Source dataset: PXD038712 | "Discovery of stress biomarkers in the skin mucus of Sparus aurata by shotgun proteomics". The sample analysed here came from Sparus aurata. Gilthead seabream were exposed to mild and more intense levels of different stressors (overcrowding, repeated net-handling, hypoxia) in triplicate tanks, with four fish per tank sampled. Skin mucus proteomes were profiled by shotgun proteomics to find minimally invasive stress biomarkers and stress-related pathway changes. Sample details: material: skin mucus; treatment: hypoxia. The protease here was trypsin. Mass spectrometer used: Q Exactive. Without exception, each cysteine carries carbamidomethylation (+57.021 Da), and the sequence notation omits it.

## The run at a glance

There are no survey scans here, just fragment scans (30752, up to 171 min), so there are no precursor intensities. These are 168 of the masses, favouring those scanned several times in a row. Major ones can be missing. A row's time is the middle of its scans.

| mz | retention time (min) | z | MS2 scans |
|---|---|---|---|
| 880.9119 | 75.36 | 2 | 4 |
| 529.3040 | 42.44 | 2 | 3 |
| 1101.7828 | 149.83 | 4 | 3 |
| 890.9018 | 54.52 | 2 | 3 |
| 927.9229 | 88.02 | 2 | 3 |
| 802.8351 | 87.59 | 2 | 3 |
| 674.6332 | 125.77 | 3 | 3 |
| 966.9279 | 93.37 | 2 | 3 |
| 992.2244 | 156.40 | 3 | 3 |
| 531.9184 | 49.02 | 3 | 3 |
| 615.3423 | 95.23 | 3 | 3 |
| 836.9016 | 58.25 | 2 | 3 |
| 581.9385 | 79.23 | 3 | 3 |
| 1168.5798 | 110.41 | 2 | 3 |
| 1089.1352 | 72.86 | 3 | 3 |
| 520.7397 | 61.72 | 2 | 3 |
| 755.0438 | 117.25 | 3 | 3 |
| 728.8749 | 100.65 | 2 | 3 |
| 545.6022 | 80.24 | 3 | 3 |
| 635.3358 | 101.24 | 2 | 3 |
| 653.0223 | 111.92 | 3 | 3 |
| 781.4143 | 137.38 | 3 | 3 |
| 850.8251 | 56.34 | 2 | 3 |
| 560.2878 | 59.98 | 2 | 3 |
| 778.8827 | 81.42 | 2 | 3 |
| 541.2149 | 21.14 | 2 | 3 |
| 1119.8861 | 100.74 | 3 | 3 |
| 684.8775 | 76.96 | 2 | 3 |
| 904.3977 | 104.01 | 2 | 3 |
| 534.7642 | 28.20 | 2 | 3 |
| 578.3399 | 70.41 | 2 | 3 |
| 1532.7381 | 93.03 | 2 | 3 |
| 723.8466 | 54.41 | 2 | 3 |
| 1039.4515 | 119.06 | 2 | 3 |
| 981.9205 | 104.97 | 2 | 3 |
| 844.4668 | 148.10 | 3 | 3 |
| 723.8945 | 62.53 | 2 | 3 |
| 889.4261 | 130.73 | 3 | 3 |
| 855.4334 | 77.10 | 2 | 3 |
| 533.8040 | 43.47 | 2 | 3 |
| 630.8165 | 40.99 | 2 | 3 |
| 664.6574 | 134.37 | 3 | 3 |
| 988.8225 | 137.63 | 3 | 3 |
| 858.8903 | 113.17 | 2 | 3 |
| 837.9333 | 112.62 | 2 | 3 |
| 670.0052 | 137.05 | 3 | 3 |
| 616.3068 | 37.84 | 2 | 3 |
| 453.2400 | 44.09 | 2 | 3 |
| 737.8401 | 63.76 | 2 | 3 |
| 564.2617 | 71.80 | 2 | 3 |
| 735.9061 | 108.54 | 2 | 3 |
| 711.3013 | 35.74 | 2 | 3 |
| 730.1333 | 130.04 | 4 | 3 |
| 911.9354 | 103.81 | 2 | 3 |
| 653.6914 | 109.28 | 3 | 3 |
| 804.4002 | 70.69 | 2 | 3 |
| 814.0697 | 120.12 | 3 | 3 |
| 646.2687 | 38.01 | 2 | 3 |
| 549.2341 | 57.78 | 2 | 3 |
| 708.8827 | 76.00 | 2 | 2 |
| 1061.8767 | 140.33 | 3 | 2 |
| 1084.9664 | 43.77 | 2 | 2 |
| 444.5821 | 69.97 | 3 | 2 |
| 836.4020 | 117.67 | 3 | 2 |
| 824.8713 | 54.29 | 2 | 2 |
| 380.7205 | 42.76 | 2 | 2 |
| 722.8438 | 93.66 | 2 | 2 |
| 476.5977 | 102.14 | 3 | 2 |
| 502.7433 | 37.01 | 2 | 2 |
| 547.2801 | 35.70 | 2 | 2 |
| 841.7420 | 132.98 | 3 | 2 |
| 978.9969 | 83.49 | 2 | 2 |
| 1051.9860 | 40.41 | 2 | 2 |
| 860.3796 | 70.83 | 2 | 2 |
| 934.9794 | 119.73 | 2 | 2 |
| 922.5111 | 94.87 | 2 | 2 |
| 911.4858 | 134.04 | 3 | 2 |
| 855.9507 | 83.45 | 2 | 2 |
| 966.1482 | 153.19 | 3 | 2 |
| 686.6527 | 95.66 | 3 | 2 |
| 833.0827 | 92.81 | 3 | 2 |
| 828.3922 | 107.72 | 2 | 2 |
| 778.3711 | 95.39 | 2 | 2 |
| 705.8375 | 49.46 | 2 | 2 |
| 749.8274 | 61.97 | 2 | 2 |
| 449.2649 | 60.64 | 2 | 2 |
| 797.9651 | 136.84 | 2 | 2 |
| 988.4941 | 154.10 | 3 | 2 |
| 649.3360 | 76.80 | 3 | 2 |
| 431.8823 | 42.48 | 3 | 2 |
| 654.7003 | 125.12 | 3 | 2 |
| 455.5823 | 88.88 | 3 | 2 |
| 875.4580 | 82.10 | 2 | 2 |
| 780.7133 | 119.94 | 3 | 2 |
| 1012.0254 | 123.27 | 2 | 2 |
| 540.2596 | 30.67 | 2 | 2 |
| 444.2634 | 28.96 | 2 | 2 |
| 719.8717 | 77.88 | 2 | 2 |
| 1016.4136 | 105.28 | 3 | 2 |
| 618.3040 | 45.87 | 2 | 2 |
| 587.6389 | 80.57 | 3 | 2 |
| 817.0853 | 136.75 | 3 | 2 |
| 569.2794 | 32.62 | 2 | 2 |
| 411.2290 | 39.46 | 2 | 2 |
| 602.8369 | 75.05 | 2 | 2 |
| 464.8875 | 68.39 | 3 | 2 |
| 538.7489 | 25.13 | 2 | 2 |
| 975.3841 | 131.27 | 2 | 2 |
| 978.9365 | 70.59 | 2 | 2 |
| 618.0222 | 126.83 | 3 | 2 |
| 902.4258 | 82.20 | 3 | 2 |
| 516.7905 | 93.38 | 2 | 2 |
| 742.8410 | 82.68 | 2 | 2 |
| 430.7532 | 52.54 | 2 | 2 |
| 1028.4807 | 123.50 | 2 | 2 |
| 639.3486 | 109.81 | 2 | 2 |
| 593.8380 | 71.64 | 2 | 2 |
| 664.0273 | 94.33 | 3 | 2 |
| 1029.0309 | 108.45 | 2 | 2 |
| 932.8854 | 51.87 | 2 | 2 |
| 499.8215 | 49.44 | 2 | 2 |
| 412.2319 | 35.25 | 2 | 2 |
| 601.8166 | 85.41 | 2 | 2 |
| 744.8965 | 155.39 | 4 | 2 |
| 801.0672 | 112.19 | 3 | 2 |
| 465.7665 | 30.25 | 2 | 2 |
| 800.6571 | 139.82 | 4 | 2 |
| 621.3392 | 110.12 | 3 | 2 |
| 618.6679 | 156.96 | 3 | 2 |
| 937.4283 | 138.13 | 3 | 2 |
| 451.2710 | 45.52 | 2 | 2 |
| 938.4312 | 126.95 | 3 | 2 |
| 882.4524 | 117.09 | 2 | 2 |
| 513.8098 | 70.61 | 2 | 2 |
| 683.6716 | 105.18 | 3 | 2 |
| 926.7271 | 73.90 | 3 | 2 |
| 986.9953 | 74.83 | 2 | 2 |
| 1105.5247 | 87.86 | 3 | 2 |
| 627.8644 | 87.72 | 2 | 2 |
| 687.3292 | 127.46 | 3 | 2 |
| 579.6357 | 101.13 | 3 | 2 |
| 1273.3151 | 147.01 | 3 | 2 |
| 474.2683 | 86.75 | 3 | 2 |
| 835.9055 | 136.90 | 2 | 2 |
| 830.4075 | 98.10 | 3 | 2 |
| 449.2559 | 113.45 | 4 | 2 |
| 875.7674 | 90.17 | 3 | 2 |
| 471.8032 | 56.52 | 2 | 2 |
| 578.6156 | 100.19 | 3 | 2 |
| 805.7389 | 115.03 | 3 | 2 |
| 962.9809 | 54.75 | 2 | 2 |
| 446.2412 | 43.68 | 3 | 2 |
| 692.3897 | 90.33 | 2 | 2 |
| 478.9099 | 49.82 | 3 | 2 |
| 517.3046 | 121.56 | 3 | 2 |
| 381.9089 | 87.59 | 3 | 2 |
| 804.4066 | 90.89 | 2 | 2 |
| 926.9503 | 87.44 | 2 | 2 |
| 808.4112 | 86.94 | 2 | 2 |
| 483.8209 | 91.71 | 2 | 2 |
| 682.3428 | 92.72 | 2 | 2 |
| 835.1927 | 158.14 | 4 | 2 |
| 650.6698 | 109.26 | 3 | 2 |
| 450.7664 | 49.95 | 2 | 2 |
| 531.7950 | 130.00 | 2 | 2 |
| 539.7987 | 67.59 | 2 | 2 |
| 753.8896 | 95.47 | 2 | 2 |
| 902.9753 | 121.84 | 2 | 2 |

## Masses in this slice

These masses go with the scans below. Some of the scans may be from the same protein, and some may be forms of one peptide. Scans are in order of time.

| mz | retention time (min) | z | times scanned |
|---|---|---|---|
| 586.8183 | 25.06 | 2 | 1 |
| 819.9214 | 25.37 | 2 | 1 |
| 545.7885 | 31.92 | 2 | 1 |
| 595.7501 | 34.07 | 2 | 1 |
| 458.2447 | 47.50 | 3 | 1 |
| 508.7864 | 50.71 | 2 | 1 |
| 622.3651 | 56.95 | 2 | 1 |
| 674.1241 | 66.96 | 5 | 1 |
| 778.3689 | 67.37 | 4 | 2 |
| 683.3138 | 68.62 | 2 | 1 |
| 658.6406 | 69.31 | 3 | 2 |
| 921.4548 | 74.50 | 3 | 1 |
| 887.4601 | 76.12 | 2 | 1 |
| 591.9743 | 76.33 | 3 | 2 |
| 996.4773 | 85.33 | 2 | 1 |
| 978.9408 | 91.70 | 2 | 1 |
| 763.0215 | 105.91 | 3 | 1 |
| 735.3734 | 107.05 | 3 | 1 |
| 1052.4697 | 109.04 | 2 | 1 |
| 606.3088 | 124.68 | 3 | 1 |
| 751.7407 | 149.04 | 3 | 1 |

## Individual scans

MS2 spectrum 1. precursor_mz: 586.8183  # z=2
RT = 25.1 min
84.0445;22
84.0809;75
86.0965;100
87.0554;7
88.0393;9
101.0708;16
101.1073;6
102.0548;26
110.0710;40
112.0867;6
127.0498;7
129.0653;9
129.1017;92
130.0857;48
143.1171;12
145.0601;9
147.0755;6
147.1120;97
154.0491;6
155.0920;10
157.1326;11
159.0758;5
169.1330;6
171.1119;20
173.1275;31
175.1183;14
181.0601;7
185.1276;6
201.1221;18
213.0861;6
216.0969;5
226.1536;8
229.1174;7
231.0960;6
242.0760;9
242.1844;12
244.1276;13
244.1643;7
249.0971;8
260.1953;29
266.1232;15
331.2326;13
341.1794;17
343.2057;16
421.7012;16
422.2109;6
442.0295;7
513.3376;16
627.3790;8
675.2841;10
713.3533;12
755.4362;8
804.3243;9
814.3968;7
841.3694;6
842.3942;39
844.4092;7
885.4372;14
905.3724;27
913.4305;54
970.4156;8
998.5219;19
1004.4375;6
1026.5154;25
Annotation:
  84.0445 E-H2O immonium
  84.0809 K-NH3 immonium
  86.0965 L/I immonium
  87.0554 N immonium
  101.1073 K immonium
  102.0548 E immonium
  112.0867 R-NH3 immonium
  129.1017 y1-H2O
  130.0857 y1-NH3
  147.1120 y1
  157.1326 a2
  185.1276 b2
  242.1844 y2-H2O
  260.1953 y2
  331.2326 y3
  421.7012 b7++
  713.3533 b6
  814.3968 y7-H2O
  842.3942 b7
  885.4372 a8
  913.4305 b8
  998.5219 a9
  1026.5154 b9
Best candidate: ALREENEALK
Confidence in the match: almost certain
Likely interfering peptide: VAVTEGCDPAR/2 at m/z 587.78, with b2 171.1119, y1 175.1183, y3 343.2057, y6 675.2841, y7 804.3243, y8 905.3724, y9 1004.4375

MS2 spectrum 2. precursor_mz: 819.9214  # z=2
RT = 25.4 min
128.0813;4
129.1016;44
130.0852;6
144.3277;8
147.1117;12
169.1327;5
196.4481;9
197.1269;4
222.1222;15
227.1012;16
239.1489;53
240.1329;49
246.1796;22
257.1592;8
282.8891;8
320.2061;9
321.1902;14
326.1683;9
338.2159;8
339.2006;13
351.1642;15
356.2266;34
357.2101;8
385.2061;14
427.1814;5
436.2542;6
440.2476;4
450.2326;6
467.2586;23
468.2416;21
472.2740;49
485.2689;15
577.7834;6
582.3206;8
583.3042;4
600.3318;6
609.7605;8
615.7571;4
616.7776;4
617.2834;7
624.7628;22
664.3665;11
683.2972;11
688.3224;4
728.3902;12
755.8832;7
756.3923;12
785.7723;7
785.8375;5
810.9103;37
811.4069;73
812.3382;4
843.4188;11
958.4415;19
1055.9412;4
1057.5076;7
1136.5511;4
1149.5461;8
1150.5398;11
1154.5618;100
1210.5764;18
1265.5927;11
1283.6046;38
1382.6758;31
Annotation:
  129.1016 y1-H2O
  130.0852 y1-NH3
  147.1117 y1
  169.1327 internal PV-CO
  197.1269 internal PV
  227.1012 internal EP
  239.1489 b2-H2O
  240.1329 b2-NH3
  246.1796 y2
  257.1592 b2
  326.1683 internal VEP
  338.2159 b3-H2O
  339.2006 b3-NH3
  356.2266 b3
  357.2101 y3-H2O
  427.1814 internal PVDD
  467.2586 b4-H2O
  468.2416 b4-NH3
  472.2740 y4
  485.2689 b4
  577.7834 y10++
  582.3206 b5
  583.3042 y5-NH3
  600.3318 y5
  664.3665 b6-NH3
  683.2972 internal PVDDQQ
  688.3224 b12-H2O++
  728.3902 y6
  755.8832 y13++
  810.9103 precursor-H2O++
  811.4069 precursor-NH3++
  843.4188 y7
  958.4415 y8
  1057.5076 y9
  1136.5511 y10-H2O
  1149.5461 b10-H2O
  1150.5398 b10-NH3
  1154.5618 y10
  1265.5927 y11-H2O
  1283.6046 y11
  1382.6758 y12
Best candidate: QKVEPVDDQQPEVK
Confidence in the match: almost certain

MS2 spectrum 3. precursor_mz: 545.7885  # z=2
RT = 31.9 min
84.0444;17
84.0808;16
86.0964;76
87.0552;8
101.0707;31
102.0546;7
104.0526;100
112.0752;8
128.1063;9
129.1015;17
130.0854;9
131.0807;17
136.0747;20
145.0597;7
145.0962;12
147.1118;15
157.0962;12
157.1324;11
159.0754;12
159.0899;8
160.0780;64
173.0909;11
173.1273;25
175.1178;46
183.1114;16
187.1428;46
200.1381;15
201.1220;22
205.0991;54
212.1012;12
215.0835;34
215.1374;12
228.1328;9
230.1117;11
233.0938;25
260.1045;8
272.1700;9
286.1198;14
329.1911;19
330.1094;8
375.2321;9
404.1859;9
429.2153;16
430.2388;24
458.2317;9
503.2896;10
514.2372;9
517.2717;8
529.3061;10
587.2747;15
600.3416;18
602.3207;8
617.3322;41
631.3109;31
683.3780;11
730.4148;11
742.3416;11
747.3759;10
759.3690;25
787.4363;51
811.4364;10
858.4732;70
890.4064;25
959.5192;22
Annotation:
  84.0444 Q-NH3 immonium
  86.0964 L/I immonium
  87.0552 N immonium
  101.0707 Q immonium
  104.0526 M immonium
  145.0962 internal TA-CO
  173.0909 internal TA
  175.1178 y1
  200.1381 internal LN-CO
  205.0991 a2
  212.1012 internal QT-H2O
  215.0835 b2-H2O
  228.1328 internal LN
  230.1117 internal QT
  233.0938 b2
  286.1198 b3-H2O
  375.2321 y3
  503.2896 y4
  617.3322 y5
  730.4148 y6
  787.4363 y7
  858.4732 y8
  959.5192 y9
Best candidate: MTAGLNQTVR
Confidence in the match: almost certain
Likely interfering peptide: VTMQNLNDR/2 at m/z 545.77, with b2 201.1220, y3 404.1859, y4 517.2717, y5 631.3109, y6 759.3690, y7 890.4064

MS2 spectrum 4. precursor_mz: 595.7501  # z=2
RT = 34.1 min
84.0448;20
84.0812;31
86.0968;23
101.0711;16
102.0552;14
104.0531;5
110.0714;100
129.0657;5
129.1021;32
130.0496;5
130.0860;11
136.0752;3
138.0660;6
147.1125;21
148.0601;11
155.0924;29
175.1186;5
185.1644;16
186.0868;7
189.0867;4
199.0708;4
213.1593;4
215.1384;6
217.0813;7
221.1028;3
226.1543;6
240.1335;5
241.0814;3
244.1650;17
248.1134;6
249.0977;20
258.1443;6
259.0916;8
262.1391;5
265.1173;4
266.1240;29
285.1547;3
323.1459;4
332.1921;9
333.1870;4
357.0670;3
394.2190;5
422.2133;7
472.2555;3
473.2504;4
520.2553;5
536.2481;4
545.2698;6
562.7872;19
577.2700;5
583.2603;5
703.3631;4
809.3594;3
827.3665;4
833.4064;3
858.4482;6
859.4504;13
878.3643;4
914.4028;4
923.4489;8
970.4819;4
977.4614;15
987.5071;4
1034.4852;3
Annotation:
  84.0448 E-H2O immonium
  102.0552 a1
  130.0496 y1-H2O
  148.0601 y1
  259.0916 y2-H2O
  583.2603 b4-H2O
  809.3594 b6-H2O
  827.3665 b6
  914.4028 b7
Best candidate: EWREPESEE
Confidence in the match: highly likely

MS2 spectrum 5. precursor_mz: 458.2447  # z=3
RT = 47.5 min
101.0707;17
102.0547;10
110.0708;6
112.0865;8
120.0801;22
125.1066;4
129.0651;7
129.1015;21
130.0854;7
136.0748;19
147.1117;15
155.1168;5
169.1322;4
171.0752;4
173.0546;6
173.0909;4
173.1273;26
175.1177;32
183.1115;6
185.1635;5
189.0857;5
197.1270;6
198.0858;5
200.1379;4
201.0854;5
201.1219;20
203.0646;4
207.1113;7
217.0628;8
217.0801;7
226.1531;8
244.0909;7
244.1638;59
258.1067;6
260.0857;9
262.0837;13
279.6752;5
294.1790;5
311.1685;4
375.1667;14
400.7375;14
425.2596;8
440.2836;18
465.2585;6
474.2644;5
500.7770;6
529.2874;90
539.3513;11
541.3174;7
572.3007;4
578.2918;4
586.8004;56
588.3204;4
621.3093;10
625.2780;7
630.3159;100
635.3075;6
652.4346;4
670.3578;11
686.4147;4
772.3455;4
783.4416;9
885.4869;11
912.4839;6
Annotation:
  101.0707 internal GA-CO
  102.0547 E immonium
  112.0865 R-NH3 immonium
  129.0651 internal GA
  173.0546 internal DG
  173.0909 internal AE-CO
  173.1273 a2
  175.1177 y1
  183.1115 b2-H2O
  201.0854 internal AE
  201.1219 b2
  203.0646 internal SD
  244.0909 internal EN
  258.1067 internal GAE
  260.0857 internal SDG
  279.6752 y4++
  400.7375 y6++
  465.2585 y7++
  500.7770 y8++
  529.2874 y9++
  541.3174 y4-NH3
  578.2918 y10-NH3++
  586.8004 y10++
  621.3093 y11-H2O++
  630.3159 y11++
  670.3578 y5-NH3
  783.4416 y6-NH3
  912.4839 y7-NH3
Best candidate: LSDGAELENLRR
Confidence in the match: almost certain
Likely interfering peptide: M[Oxidation]NIVPVPK/2 at m/z 457.26, with y1 147.1117, y2 244.1638, b2 262.0837, b3 375.1667, y4 440.2836, y5 539.3513, y6 652.4346

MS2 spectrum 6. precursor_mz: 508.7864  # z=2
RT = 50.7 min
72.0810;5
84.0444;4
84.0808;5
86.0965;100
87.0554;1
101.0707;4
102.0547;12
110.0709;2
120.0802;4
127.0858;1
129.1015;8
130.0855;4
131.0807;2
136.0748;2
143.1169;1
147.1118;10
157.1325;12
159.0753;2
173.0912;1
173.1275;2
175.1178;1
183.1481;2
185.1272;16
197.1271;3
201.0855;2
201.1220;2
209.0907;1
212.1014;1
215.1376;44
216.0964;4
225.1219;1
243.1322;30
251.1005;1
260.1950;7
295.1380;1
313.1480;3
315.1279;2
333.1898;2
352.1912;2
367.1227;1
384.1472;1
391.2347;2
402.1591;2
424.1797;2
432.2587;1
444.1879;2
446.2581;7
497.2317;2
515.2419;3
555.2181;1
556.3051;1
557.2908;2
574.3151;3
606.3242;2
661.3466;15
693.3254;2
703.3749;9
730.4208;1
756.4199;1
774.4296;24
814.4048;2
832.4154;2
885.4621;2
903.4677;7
Annotation:
  84.0444 E-H2O immonium
  84.0808 K-NH3 immonium
  86.0965 L/I immonium
  101.0707 Q immonium
  102.0547 E immonium
  129.1015 y1-H2O
  130.0855 y1-NH3
  147.1118 y1
  173.1275 internal LS-CO
  201.1220 internal LS
  215.1376 a2
  216.0964 internal SQ
  225.1219 b2-H2O
  243.1322 b2
  260.1950 y2
  315.1279 internal QGE
  402.1591 internal SQGE
  446.2581 y4
  556.3051 y5-H2O
  557.2908 y5-NH3
  574.3151 y5
  661.3466 y6
  756.4199 y7-H2O
  774.4296 y7
  885.4621 y8-H2O
  903.4677 y8
Best candidate: LELSQGELK
Confidence in the match: almost certain
Likely interfering peptide: LAEPSQMLK/2 at m/z 508.78, with b2 185.1272, y3 391.2347, y5 606.3242, y6 703.3749, y7 832.4154

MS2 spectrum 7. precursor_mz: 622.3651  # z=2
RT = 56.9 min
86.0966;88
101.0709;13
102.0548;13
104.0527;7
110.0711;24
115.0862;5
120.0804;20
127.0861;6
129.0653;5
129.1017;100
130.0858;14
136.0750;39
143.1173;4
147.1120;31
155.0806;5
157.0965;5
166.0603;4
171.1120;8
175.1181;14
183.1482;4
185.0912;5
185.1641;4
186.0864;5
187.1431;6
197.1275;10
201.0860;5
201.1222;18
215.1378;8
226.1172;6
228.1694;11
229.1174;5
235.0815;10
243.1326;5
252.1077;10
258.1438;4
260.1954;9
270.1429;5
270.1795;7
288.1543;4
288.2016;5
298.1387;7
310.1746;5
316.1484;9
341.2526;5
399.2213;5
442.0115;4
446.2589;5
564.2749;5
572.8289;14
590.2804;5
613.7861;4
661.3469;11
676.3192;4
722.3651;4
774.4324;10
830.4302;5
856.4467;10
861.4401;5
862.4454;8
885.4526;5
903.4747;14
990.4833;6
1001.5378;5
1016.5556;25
Relative to scan 6, this peptide measures about 227.16 Da heavier. Shared peaks include that scan's y1, y2, y4, y6, y7 and y8.
Annotation:
  86.0966 L/I immonium
  101.0709 Q immonium
  102.0548 E immonium
  129.1017 y1-H2O
  130.0858 y1-NH3
  147.1120 y1
  228.1694 b2
  260.1954 y2
  341.2526 b3
  446.2589 y4
  572.8289 y10++
  661.3469 y6
  774.4324 y7
  903.4747 y8
  1016.5556 y9
Best candidate: VKLELSQGELK
Confidence in the match: almost certain

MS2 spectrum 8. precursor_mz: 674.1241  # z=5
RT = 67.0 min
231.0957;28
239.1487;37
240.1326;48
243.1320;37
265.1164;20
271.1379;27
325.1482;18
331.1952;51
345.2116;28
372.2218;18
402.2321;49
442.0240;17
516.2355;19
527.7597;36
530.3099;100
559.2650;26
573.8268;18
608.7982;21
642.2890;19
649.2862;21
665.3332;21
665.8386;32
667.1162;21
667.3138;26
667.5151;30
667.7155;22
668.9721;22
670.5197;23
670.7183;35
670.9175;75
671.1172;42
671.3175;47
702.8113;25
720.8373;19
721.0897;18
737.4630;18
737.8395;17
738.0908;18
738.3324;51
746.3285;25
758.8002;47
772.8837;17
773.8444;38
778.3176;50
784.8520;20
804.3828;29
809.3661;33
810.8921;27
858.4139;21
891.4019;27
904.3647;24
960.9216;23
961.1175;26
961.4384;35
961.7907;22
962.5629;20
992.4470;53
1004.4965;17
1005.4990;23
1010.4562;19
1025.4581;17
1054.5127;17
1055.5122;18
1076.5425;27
Annotation:
  239.1487 b2-H2O
  240.1326 b2-NH3
  271.1379 internal QAA
  331.1952 y3
  402.2321 y4
  516.2355 y15+++
  559.2650 b10-H2O++
  608.7982 b11-H2O++
  649.2862 internal PVDEAH
  665.3332 b12-H2O++
  665.8386 b12-NH3++
  670.5197 precursor-H2O^5
  670.7183 precursor-NH3^5
  670.9175 precursor-NH3^5 13C
  671.1172 precursor-NH3^5 13C2
  671.3175 precursor-NH3^5 13C3
  702.8113 y13++
  738.3324 y14++
  746.3285 y7
  772.8837 b14-NH3++
  773.8444 y15++
  809.3661 y16++
  960.9216 y19++
  1010.4562 y20++
  1025.4581 y10
Best candidate: QKTEPVDEAHVLVDSTAAANHQAAHNDDAPSK
Confidence in the match: highly likely

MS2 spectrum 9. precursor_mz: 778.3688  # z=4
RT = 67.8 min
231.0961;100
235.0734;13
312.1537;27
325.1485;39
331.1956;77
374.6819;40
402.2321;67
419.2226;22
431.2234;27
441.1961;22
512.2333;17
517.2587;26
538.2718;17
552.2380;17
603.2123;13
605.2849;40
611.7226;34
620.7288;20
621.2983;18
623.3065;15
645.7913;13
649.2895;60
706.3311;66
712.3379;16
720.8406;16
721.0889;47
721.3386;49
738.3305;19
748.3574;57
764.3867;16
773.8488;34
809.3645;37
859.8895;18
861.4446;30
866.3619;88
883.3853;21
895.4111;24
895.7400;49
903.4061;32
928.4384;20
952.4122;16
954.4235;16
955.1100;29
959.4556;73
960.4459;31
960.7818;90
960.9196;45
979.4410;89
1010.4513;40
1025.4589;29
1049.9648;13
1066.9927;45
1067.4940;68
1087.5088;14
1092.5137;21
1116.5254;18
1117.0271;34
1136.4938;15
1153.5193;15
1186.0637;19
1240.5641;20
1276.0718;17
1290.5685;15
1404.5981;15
Against scan 8, this peptide measures about 256.14 Da lighter. Shared peaks include scan 8's y3, y4, y10, y14++, y15++, y16++, y19++ and y20++.
Annotation:
  231.0961 b2
  312.1537 internal PVD
  331.1956 y3
  402.2321 y4
  441.1961 internal EPVD
  512.2333 internal PVDEA
  517.2587 y5
  645.7913 y12++
  649.2895 internal PVDEAH
  720.8406 y28++++
  721.0889 y28++++ 13C
  721.3386 y28++++ 13C2
  738.3305 y14++
  773.8488 y15++
  809.3645 y16++
  859.8895 y17++
  866.3619 y8-NH3
  883.3853 y8
  895.4111 y26+++
  895.7400 y26+++ 13C
  903.4061 y18++
  928.4384 y27+++
  952.4122 y19-NH3++
  954.4235 y9
  960.7818 y28+++
  960.9196 y19++
  1010.4513 y20++
  1025.4589 y10
  1066.9927 y21++
  1067.4940 y21++ 13C
  1116.5254 y22++
  1117.0271 y22++ 13C
  1136.4938 y11-NH3
  1153.5193 y11
  1290.5685 y12
Best candidate: TEPVDEAHVLVDSTAAANHQAAHNDDAPSK
Confidence in the match: almost certain

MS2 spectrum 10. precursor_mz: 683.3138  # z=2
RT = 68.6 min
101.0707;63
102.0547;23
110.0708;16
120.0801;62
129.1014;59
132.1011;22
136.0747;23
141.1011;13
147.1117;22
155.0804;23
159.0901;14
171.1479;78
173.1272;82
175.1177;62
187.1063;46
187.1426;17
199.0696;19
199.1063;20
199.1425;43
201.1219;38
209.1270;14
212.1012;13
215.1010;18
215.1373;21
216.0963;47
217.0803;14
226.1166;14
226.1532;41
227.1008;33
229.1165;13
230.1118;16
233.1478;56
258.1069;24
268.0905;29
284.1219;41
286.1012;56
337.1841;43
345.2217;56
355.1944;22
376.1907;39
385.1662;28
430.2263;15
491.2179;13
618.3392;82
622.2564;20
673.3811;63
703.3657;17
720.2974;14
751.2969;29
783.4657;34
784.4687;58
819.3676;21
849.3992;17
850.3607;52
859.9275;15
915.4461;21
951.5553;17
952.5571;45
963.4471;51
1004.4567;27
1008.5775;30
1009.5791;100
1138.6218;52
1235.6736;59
Annotation:
  102.0547 E immonium
  175.1177 y1
  199.0696 b2-H2O
  217.0803 b2
  286.1012 b3-H2O
  376.1907 y3
  385.1662 b4-H2O
  491.2179 y4
  622.2564 y5
  751.2969 y6
  850.3607 y7
  963.4471 y8
Best candidate: DTSVIVEMDNSR
Confidence in the match: highly likely
Likely interfering peptide: KPEGPAPIIDAVR/2 at m/z 681.89, with b2 226.1532, y3 345.2217, b3 355.1944, y7 783.4657, y9 951.5553, y10 1008.5775

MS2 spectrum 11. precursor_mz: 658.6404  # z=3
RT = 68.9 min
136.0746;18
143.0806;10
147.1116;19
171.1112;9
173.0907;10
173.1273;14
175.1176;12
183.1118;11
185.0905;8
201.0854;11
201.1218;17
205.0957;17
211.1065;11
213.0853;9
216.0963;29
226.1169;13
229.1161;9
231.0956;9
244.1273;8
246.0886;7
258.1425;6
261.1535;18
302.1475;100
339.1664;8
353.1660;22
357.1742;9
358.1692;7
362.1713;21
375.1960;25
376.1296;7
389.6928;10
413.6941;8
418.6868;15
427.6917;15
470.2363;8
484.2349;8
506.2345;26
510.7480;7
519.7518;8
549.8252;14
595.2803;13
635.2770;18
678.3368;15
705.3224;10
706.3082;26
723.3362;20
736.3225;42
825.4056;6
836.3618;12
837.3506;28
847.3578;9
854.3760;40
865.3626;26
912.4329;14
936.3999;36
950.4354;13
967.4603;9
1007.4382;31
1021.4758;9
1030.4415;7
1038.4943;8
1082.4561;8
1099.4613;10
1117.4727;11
Annotation:
  143.0806 internal AA
  147.1116 y1
  173.0907 internal AE-CO
  201.0854 internal AE
  213.0853 internal ET-H2O
  216.0963 internal SQ
  231.0956 internal ET
  244.1273 y2-NH3
  246.0886 internal MN
  261.1535 y2
  353.1660 b6-H2O++
  358.1692 y3-NH3
  362.1713 b6++
  375.1960 y3
  418.6868 b7-H2O++
  427.6917 b7++
  484.2349 b8++
  506.2345 y4
  510.7480 b9-H2O++
  519.7518 b9++
  595.2803 b5
  635.2770 y5
  705.3224 b6-H2O
  706.3082 b6-NH3
  723.3362 b6
  736.3225 y6
  836.3618 b7-H2O
  837.3506 b7-NH3
  847.3578 y7-H2O
  854.3760 b7
  865.3626 y7
  936.3999 y8
  950.4354 b8-NH3
  967.4603 b8
  1007.4382 y9
  1021.4758 b9-NH3
  1038.4943 b9
Best candidate: QELHSQMLAAETEMNNK
Confidence in the match: almost certain

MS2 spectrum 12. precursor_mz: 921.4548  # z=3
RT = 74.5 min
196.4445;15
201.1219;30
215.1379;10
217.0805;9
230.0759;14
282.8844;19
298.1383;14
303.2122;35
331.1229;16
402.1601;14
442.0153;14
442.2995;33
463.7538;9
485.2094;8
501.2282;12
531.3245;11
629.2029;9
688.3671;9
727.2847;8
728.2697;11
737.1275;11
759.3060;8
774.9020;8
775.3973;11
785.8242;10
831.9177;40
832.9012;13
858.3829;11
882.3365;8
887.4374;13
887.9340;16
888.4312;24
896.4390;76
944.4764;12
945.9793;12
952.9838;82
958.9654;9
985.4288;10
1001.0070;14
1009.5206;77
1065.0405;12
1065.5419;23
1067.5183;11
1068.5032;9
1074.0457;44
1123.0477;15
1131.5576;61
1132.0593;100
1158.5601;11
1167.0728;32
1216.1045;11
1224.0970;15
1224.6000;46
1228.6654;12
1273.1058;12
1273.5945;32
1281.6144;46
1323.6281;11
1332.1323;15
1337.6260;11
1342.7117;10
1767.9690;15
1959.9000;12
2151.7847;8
Annotation:
  201.1219 b2
  215.1379 internal LT
  217.0805 internal TD
  230.0759 internal DN
  298.1383 b3-H2O
  303.2122 y2
  331.1229 internal TDN
  402.1601 internal TDNA
  501.2282 b5
  531.3245 y4
  727.2847 b7-H2O
  728.2697 b7-NH3
  774.9020 y13++
  775.3973 y13++ 13C
  831.9177 y14++
  858.3829 b8
  887.4374 y15-H2O++
  887.9340 y15-NH3++
  888.4312 y23+++
  896.4390 y15++
  944.4764 y16-NH3++
  952.9838 y16++
  1001.0070 y17-NH3++
  1009.5206 y17++
  1065.0405 y18-H2O++
  1065.5419 y18-NH3++
  1074.0457 y18++
  1123.0477 y19-NH3++
  1131.5576 y19++
  1132.0593 y19++ 13C
  1158.5601 y20-NH3++
  1167.0728 y20++
  1224.0970 y21++
  1273.1058 y22-NH3++
  1281.6144 y22++
  1323.6281 y23-NH3++
  1332.1323 y23++
Best candidate: VTDNADELIENSSLTSQREEIDRK
Confidence in the match: almost certain

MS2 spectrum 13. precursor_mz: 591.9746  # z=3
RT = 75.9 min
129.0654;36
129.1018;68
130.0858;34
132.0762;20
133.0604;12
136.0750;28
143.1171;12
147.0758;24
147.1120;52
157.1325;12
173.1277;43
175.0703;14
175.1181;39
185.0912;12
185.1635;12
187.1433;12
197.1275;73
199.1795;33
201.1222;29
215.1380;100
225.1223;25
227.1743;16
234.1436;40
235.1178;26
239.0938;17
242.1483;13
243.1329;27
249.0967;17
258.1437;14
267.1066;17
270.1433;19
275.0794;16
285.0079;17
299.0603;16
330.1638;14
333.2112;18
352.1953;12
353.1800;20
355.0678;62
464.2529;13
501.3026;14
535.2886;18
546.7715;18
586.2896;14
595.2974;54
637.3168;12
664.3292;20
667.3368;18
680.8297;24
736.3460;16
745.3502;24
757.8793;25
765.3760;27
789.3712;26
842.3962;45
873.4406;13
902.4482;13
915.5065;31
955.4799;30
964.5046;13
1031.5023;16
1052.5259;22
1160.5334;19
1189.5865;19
Annotation:
  129.1018 y1-H2O
  130.0858 y1-NH3
  147.1120 y1
  215.1380 a2
  225.1223 b2-H2O
  234.1436 y2
  243.1329 b2
  333.2112 y3
  352.1953 internal TIH
  353.1800 b3-H2O
  464.2529 y4
  535.2886 y5
  586.2896 precursor-NH3+++
  595.2974 y11++
  664.3292 y6
  757.8793 y14-NH3++
  765.3760 y7
  1052.5259 y10
  1189.5865 y11
Best candidate: EIQTIHSSLTEAMVSK
Confidence in the match: almost certain

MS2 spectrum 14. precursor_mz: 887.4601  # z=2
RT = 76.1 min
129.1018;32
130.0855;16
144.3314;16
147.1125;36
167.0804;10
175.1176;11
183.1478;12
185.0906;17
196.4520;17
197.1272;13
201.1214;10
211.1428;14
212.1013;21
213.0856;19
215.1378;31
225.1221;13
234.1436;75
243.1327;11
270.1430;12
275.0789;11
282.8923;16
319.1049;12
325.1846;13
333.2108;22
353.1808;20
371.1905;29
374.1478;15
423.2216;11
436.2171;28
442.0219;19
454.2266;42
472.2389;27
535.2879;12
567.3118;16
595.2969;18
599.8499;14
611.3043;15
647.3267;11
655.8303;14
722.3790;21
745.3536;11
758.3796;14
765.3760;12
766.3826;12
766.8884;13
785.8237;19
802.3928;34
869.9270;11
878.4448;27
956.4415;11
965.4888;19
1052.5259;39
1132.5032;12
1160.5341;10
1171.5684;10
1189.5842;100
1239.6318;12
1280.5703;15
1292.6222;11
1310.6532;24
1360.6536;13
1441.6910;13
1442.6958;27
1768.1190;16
The same neutral mass as scan 13, at another charge and at about the same time. Shared peaks include scan 13's y1, y2, y3, y5, y7, y10, y11 and y11++.
Annotation:
  129.1018 y1-H2O
  130.0855 y1-NH3
  147.1125 y1
  201.1214 internal SL
  215.1378 a2
  225.1221 b2-H2O
  234.1436 y2
  243.1327 b2
  333.2108 y3
  353.1808 b3-H2O
  371.1905 b3
  454.2266 b4-H2O
  472.2389 b4
  535.2879 y5
  567.3118 b5-H2O
  595.2969 y11++
  611.3043 b11-H2O++
  655.8303 b12++
  722.3790 b6
  765.3760 y7
  766.3826 y14++
  766.8884 y14++ 13C
  878.4448 precursor-H2O++
  965.4888 y9
  1052.5259 y10
  1171.5684 y11-H2O
  1189.5842 y11
  1310.6532 b12
  1441.6910 b13
Best candidate: EIQTIHSSLTEAMVSK
Confidence in the match: almost certain

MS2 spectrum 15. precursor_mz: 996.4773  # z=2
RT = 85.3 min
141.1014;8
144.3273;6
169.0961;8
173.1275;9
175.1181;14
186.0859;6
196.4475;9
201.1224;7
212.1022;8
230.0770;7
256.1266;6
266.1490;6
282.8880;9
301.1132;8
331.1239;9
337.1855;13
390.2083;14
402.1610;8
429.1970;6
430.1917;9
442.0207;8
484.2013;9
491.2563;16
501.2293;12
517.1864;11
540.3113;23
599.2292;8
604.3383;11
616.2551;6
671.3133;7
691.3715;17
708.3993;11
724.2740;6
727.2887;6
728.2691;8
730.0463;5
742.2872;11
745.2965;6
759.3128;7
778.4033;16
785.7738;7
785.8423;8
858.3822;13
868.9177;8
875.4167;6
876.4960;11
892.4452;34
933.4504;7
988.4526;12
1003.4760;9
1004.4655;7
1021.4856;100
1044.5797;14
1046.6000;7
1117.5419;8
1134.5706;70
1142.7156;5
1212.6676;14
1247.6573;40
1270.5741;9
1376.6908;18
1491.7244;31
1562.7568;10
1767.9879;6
Compared with scan 12, the neutral mass is about 770.40 Da lighter. The peaks in common include scan 12's b2, b5 and b8.
Annotation:
  173.1275 a2
  175.1181 y1
  186.0859 internal NA
  201.1224 b2
  230.0770 internal DN
  301.1132 internal DNA
  331.1239 internal TDN
  390.2083 y3
  402.1610 internal TDNA
  429.1970 internal ADEL
  430.1917 b4
  484.2013 b5-NH3
  491.2563 y4
  501.2293 b5
  599.2292 b6-NH3
  604.3383 y5
  616.2551 b6
  691.3715 y6
  727.2887 b7-H2O
  728.2691 b7-NH3
  745.2965 b7
  778.4033 y7
  858.3822 b8
  875.4167 y8-NH3
  892.4452 y8
  1003.4760 y9-H2O
  1004.4655 y9-NH3
  1021.4856 y9
  1117.5419 y10-NH3
  1134.5706 y10
  1247.6573 y11
  1376.6908 y12
  1491.7244 y13
  1562.7568 y14
Best candidate: VTDNADELIENSSLTSQR
Confidence in the match: almost certain

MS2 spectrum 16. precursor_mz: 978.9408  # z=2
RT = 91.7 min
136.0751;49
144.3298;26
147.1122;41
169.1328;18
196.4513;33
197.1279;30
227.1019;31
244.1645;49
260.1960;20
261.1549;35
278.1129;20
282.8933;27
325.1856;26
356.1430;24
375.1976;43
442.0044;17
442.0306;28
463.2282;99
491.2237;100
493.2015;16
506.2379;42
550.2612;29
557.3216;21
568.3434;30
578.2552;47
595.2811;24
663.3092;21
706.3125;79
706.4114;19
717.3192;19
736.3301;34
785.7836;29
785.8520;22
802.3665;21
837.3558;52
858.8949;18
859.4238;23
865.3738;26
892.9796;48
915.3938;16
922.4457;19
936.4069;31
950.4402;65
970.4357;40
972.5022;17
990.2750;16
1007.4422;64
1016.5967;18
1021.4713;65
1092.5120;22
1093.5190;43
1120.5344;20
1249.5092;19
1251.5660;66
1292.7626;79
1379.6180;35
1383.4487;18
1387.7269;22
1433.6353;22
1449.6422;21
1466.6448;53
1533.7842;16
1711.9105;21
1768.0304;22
Compared with scan 11, this peptide measures about 17.03 Da lighter. Shared peaks include that scan's y1, y2, y3, y4, y6, y7, y8 and y9. Moved by the same mass: that scan's b5 to 578.2552, b6 to 706.3125, b7 to 837.3558, b8 to 950.4402, b9 to 1021.4713.
Annotation:
  147.1122 y1
  261.1549 y2
  375.1976 y3
  463.2282 a4
  491.2237 b4
  506.2379 y4
  550.2612 a5
  578.2552 b5
  706.3125 b6
  717.3192 b13-H2O++
  736.3301 y6
  802.3665 y14++
  837.3558 b7
  858.8949 y15++
  865.3738 y7
  922.4457 a8
  936.4069 y8
  950.4402 b8
  970.4357 precursor-NH3++
  1007.4422 y9
  1021.4713 b9
  1092.5120 b10
  1120.5344 y10
  1251.5660 y11
  1379.6180 y12
  1433.6353 b13-H2O
  1449.6422 y13-NH3
  1466.6448 y13
Best candidate: [Gln->pyro-Glu]-QELHSQMLAAETEMNNK
Confidence in the match: almost certain

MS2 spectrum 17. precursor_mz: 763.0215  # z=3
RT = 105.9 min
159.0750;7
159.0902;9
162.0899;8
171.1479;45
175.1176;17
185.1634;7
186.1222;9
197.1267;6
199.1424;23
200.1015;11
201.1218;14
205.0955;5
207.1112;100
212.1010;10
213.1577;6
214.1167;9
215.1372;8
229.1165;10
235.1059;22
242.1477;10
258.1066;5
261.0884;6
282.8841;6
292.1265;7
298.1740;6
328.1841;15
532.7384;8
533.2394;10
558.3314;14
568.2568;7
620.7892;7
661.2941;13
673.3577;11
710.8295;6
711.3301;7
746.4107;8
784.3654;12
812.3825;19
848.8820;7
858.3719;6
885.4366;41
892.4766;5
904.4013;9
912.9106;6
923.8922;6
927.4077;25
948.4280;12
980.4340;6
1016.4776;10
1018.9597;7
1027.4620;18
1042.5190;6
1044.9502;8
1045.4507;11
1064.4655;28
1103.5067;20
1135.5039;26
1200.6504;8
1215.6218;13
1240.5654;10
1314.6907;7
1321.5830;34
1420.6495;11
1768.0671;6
Annotation:
  171.1479 a2
  175.1176 y1
  199.1424 b2
  328.1841 b3
  558.3314 y5
  620.7892 y11++
  673.3577 y6
  858.3719 y15++
  885.4366 y8
  923.8922 y16++
  980.4340 y17++
  1016.4776 y9
  1044.9502 y18++
  1045.4507 y18++ 13C
  1103.5067 y10
  1240.5654 y11
Best candidate: VVELMEMSQHSMPDDALQAR
Confidence in the match: almost certain

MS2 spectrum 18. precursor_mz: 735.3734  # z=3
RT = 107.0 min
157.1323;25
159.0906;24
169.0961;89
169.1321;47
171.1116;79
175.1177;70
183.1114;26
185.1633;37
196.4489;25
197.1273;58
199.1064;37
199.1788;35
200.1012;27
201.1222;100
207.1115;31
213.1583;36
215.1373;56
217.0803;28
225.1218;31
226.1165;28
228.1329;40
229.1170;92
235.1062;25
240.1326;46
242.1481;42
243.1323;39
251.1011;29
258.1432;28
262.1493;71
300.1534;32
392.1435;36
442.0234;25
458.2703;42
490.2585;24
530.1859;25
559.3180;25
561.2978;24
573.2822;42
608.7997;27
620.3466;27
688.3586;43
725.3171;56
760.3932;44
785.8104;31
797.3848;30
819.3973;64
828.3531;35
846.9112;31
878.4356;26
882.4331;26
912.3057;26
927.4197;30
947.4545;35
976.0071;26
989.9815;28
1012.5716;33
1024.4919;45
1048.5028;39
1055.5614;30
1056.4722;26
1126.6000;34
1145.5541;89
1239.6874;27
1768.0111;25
Annotation:
  175.1177 y1
  225.1218 b2-NH3
  240.1326 internal PAA
  242.1481 b2
  262.1493 y2
  458.2703 y4
  559.3180 y5
  573.2822 y10++
  608.7997 y11++
  688.3586 y6
  819.3973 y7
  947.4545 y8
  1048.5028 y9
  1145.5541 y10
Best candidate: QLSFASSVPAAPTQMETPVSR
Confidence in the match: almost certain

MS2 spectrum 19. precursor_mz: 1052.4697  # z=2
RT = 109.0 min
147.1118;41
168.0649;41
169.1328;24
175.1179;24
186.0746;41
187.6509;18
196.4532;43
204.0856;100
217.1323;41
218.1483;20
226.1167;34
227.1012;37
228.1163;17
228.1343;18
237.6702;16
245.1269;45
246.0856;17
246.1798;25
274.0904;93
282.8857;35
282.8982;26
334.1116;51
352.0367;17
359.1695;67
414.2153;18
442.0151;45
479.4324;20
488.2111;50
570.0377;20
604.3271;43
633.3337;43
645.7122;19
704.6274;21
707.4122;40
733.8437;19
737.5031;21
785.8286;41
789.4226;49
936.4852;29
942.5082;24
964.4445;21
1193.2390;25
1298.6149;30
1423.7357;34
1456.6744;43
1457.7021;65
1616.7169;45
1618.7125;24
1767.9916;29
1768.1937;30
Annotation: none made
Best candidate: unassigned

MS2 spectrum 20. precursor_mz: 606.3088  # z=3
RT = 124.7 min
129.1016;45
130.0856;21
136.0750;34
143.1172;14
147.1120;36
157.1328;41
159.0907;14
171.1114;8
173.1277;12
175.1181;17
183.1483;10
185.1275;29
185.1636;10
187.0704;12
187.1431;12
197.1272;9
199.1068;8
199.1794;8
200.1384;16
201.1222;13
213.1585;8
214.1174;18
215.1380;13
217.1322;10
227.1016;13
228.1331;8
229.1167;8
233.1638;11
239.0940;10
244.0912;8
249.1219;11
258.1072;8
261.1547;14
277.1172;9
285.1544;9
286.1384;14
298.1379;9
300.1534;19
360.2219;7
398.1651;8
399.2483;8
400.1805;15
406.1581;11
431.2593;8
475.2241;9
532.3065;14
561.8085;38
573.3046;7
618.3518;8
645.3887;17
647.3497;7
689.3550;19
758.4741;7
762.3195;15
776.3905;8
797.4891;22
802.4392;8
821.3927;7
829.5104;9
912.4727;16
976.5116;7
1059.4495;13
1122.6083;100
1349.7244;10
Annotation:
  129.1016 y1-H2O
  130.0856 y1-NH3
  147.1120 y1
  159.0907 W immonium
  261.1547 y3
  360.2219 y4
  431.2593 y5
  532.3065 y6
  645.3887 y7
  758.4741 y8
  762.3195 b6
  829.5104 y9
  1059.4495 b9
Best candidate: KWDTCAPEAILTAVGGK
Confidence in the match: highly likely

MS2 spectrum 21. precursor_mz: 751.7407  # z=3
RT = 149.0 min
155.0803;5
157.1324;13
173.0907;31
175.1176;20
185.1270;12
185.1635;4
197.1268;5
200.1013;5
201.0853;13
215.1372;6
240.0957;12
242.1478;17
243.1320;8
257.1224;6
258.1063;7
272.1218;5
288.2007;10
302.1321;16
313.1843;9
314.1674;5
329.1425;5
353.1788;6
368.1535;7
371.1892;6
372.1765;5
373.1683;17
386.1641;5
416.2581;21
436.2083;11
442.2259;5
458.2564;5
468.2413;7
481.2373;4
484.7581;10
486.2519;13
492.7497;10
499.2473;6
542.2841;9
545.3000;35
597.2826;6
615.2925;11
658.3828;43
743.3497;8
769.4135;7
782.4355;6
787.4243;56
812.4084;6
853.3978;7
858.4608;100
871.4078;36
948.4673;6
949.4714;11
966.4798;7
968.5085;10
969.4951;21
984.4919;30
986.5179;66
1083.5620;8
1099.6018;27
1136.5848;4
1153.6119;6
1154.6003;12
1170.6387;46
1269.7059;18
Annotation:
  155.0803 b2-H2O
  157.1324 internal AL-CO
  173.0907 b2
  175.1176 y1
  185.1270 internal AL
  200.1013 internal QA
  201.0853 internal AE
  215.1372 internal LE-CO
  240.0957 internal EQ-H2O
  242.1478 internal QL
  243.1320 internal LE
  257.1224 internal QQ
  258.1063 internal EQ
  272.1218 internal AEA
  288.2007 y2
  302.1321 b3
  313.1843 internal ALQ
  314.1674 internal EAL
  329.1425 internal QAE
  353.1788 internal LEQ-H2O
  368.1535 internal EQQ-H2O
  371.1892 internal LEQ
  372.1765 internal EIE
  373.1683 b4
  386.1641 internal EQQ
  416.2581 y3
  442.2259 internal ALEQ
  458.2564 a5
  468.2413 b5-H2O
  484.7581 y8-H2O++
  486.2519 b5
  499.2473 internal LEQQ
  545.3000 y4
  597.2826 b6-H2O
  615.2925 b6
  658.3828 y5
  743.3497 b7
  769.4135 y6-H2O
  787.4243 y6
  853.3978 b8-H2O
  858.4608 y7
  871.4078 b8
  966.4798 b9-H2O
  968.5085 y8-H2O
  969.4951 y8-NH3
  984.4919 b9
  986.5179 y8
  1083.5620 b10
  1099.6018 y9
  1136.5848 b11-H2O
  1153.6119 y10-NH3
  1154.6003 b11
  1170.6387 y10
  1269.7059 y11
Best candidate: TAEALEQQLVALQAEIEQLR
Confidence in the match: almost certain

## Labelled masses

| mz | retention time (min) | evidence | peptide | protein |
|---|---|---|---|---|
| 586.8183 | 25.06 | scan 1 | ALREENEALK | KTN1 |
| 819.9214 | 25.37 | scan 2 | QKVEPVDDQQPEVK | KTN1 |
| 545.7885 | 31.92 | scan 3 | MTAGLNQTVR | KTN1 |
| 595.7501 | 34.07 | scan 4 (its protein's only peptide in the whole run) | EWREPESEE | Cytochrome c oxidase subunit 7B, mitochondrial (A0A671UIJ2) (rests on one peptide) |
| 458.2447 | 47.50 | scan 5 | LSDGAELENLRR | KTN1 |
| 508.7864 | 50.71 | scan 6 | LELSQGELK | KTN1 |
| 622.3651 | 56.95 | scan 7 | VKLELSQGELK | KTN1 |
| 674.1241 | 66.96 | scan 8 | QKTEPVDEAHVLVDSTAAANHQAAHNDDAPSK | KTN1 |
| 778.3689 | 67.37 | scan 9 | TEPVDEAHVLVDSTAAANHQAAHNDDAPSK | KTN1 |
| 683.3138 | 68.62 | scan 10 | DTSVIVEMDNSR | Keratin 5 (A0A671UA90) (or a close relative) |
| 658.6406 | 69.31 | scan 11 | QELHSQMLAAETEMNNK | KTN1 |
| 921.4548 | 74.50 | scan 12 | VTDNADELIENSSLTSQREEIDRK | KTN1 |
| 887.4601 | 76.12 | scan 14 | EIQTIHSSLTEAMVSK | KTN1 |
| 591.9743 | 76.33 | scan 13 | EIQTIHSSLTEAMVSK | KTN1 |
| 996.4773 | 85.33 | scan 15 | VTDNADELIENSSLTSQR | KTN1 |
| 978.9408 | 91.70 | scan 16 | [Gln->pyro-Glu]-QELHSQMLAAETEMNNK | KTN1 |
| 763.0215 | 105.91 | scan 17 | VVELMEMSQHSMPDDALQAR | KTN1 |
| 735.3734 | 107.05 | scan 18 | QLSFASSVPAAPTQMETPVSR | PRPF3 |
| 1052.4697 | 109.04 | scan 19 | unknown | - |
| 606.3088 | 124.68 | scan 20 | KWDTCAPEAILTAVGGK | BPNT1 |
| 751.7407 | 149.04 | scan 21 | TAEALEQQLVALQAEIEQLR | KTN1 |

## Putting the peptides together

- Scans 1, 2, 3, 5, 6, 7, 8, 9, 11, 12, 13, 14, 15, 16, 17 and 21: 14 peptides of Kinectin 1 (KTN1, A0A671USY5). These scans cover residues 225-238, 278-309, 563-579, 582-597, 604-623, 758-767, 821-840, 1046-1056, 1072-1083, 1179-1202 and 1205-1214 of its 1242 residues.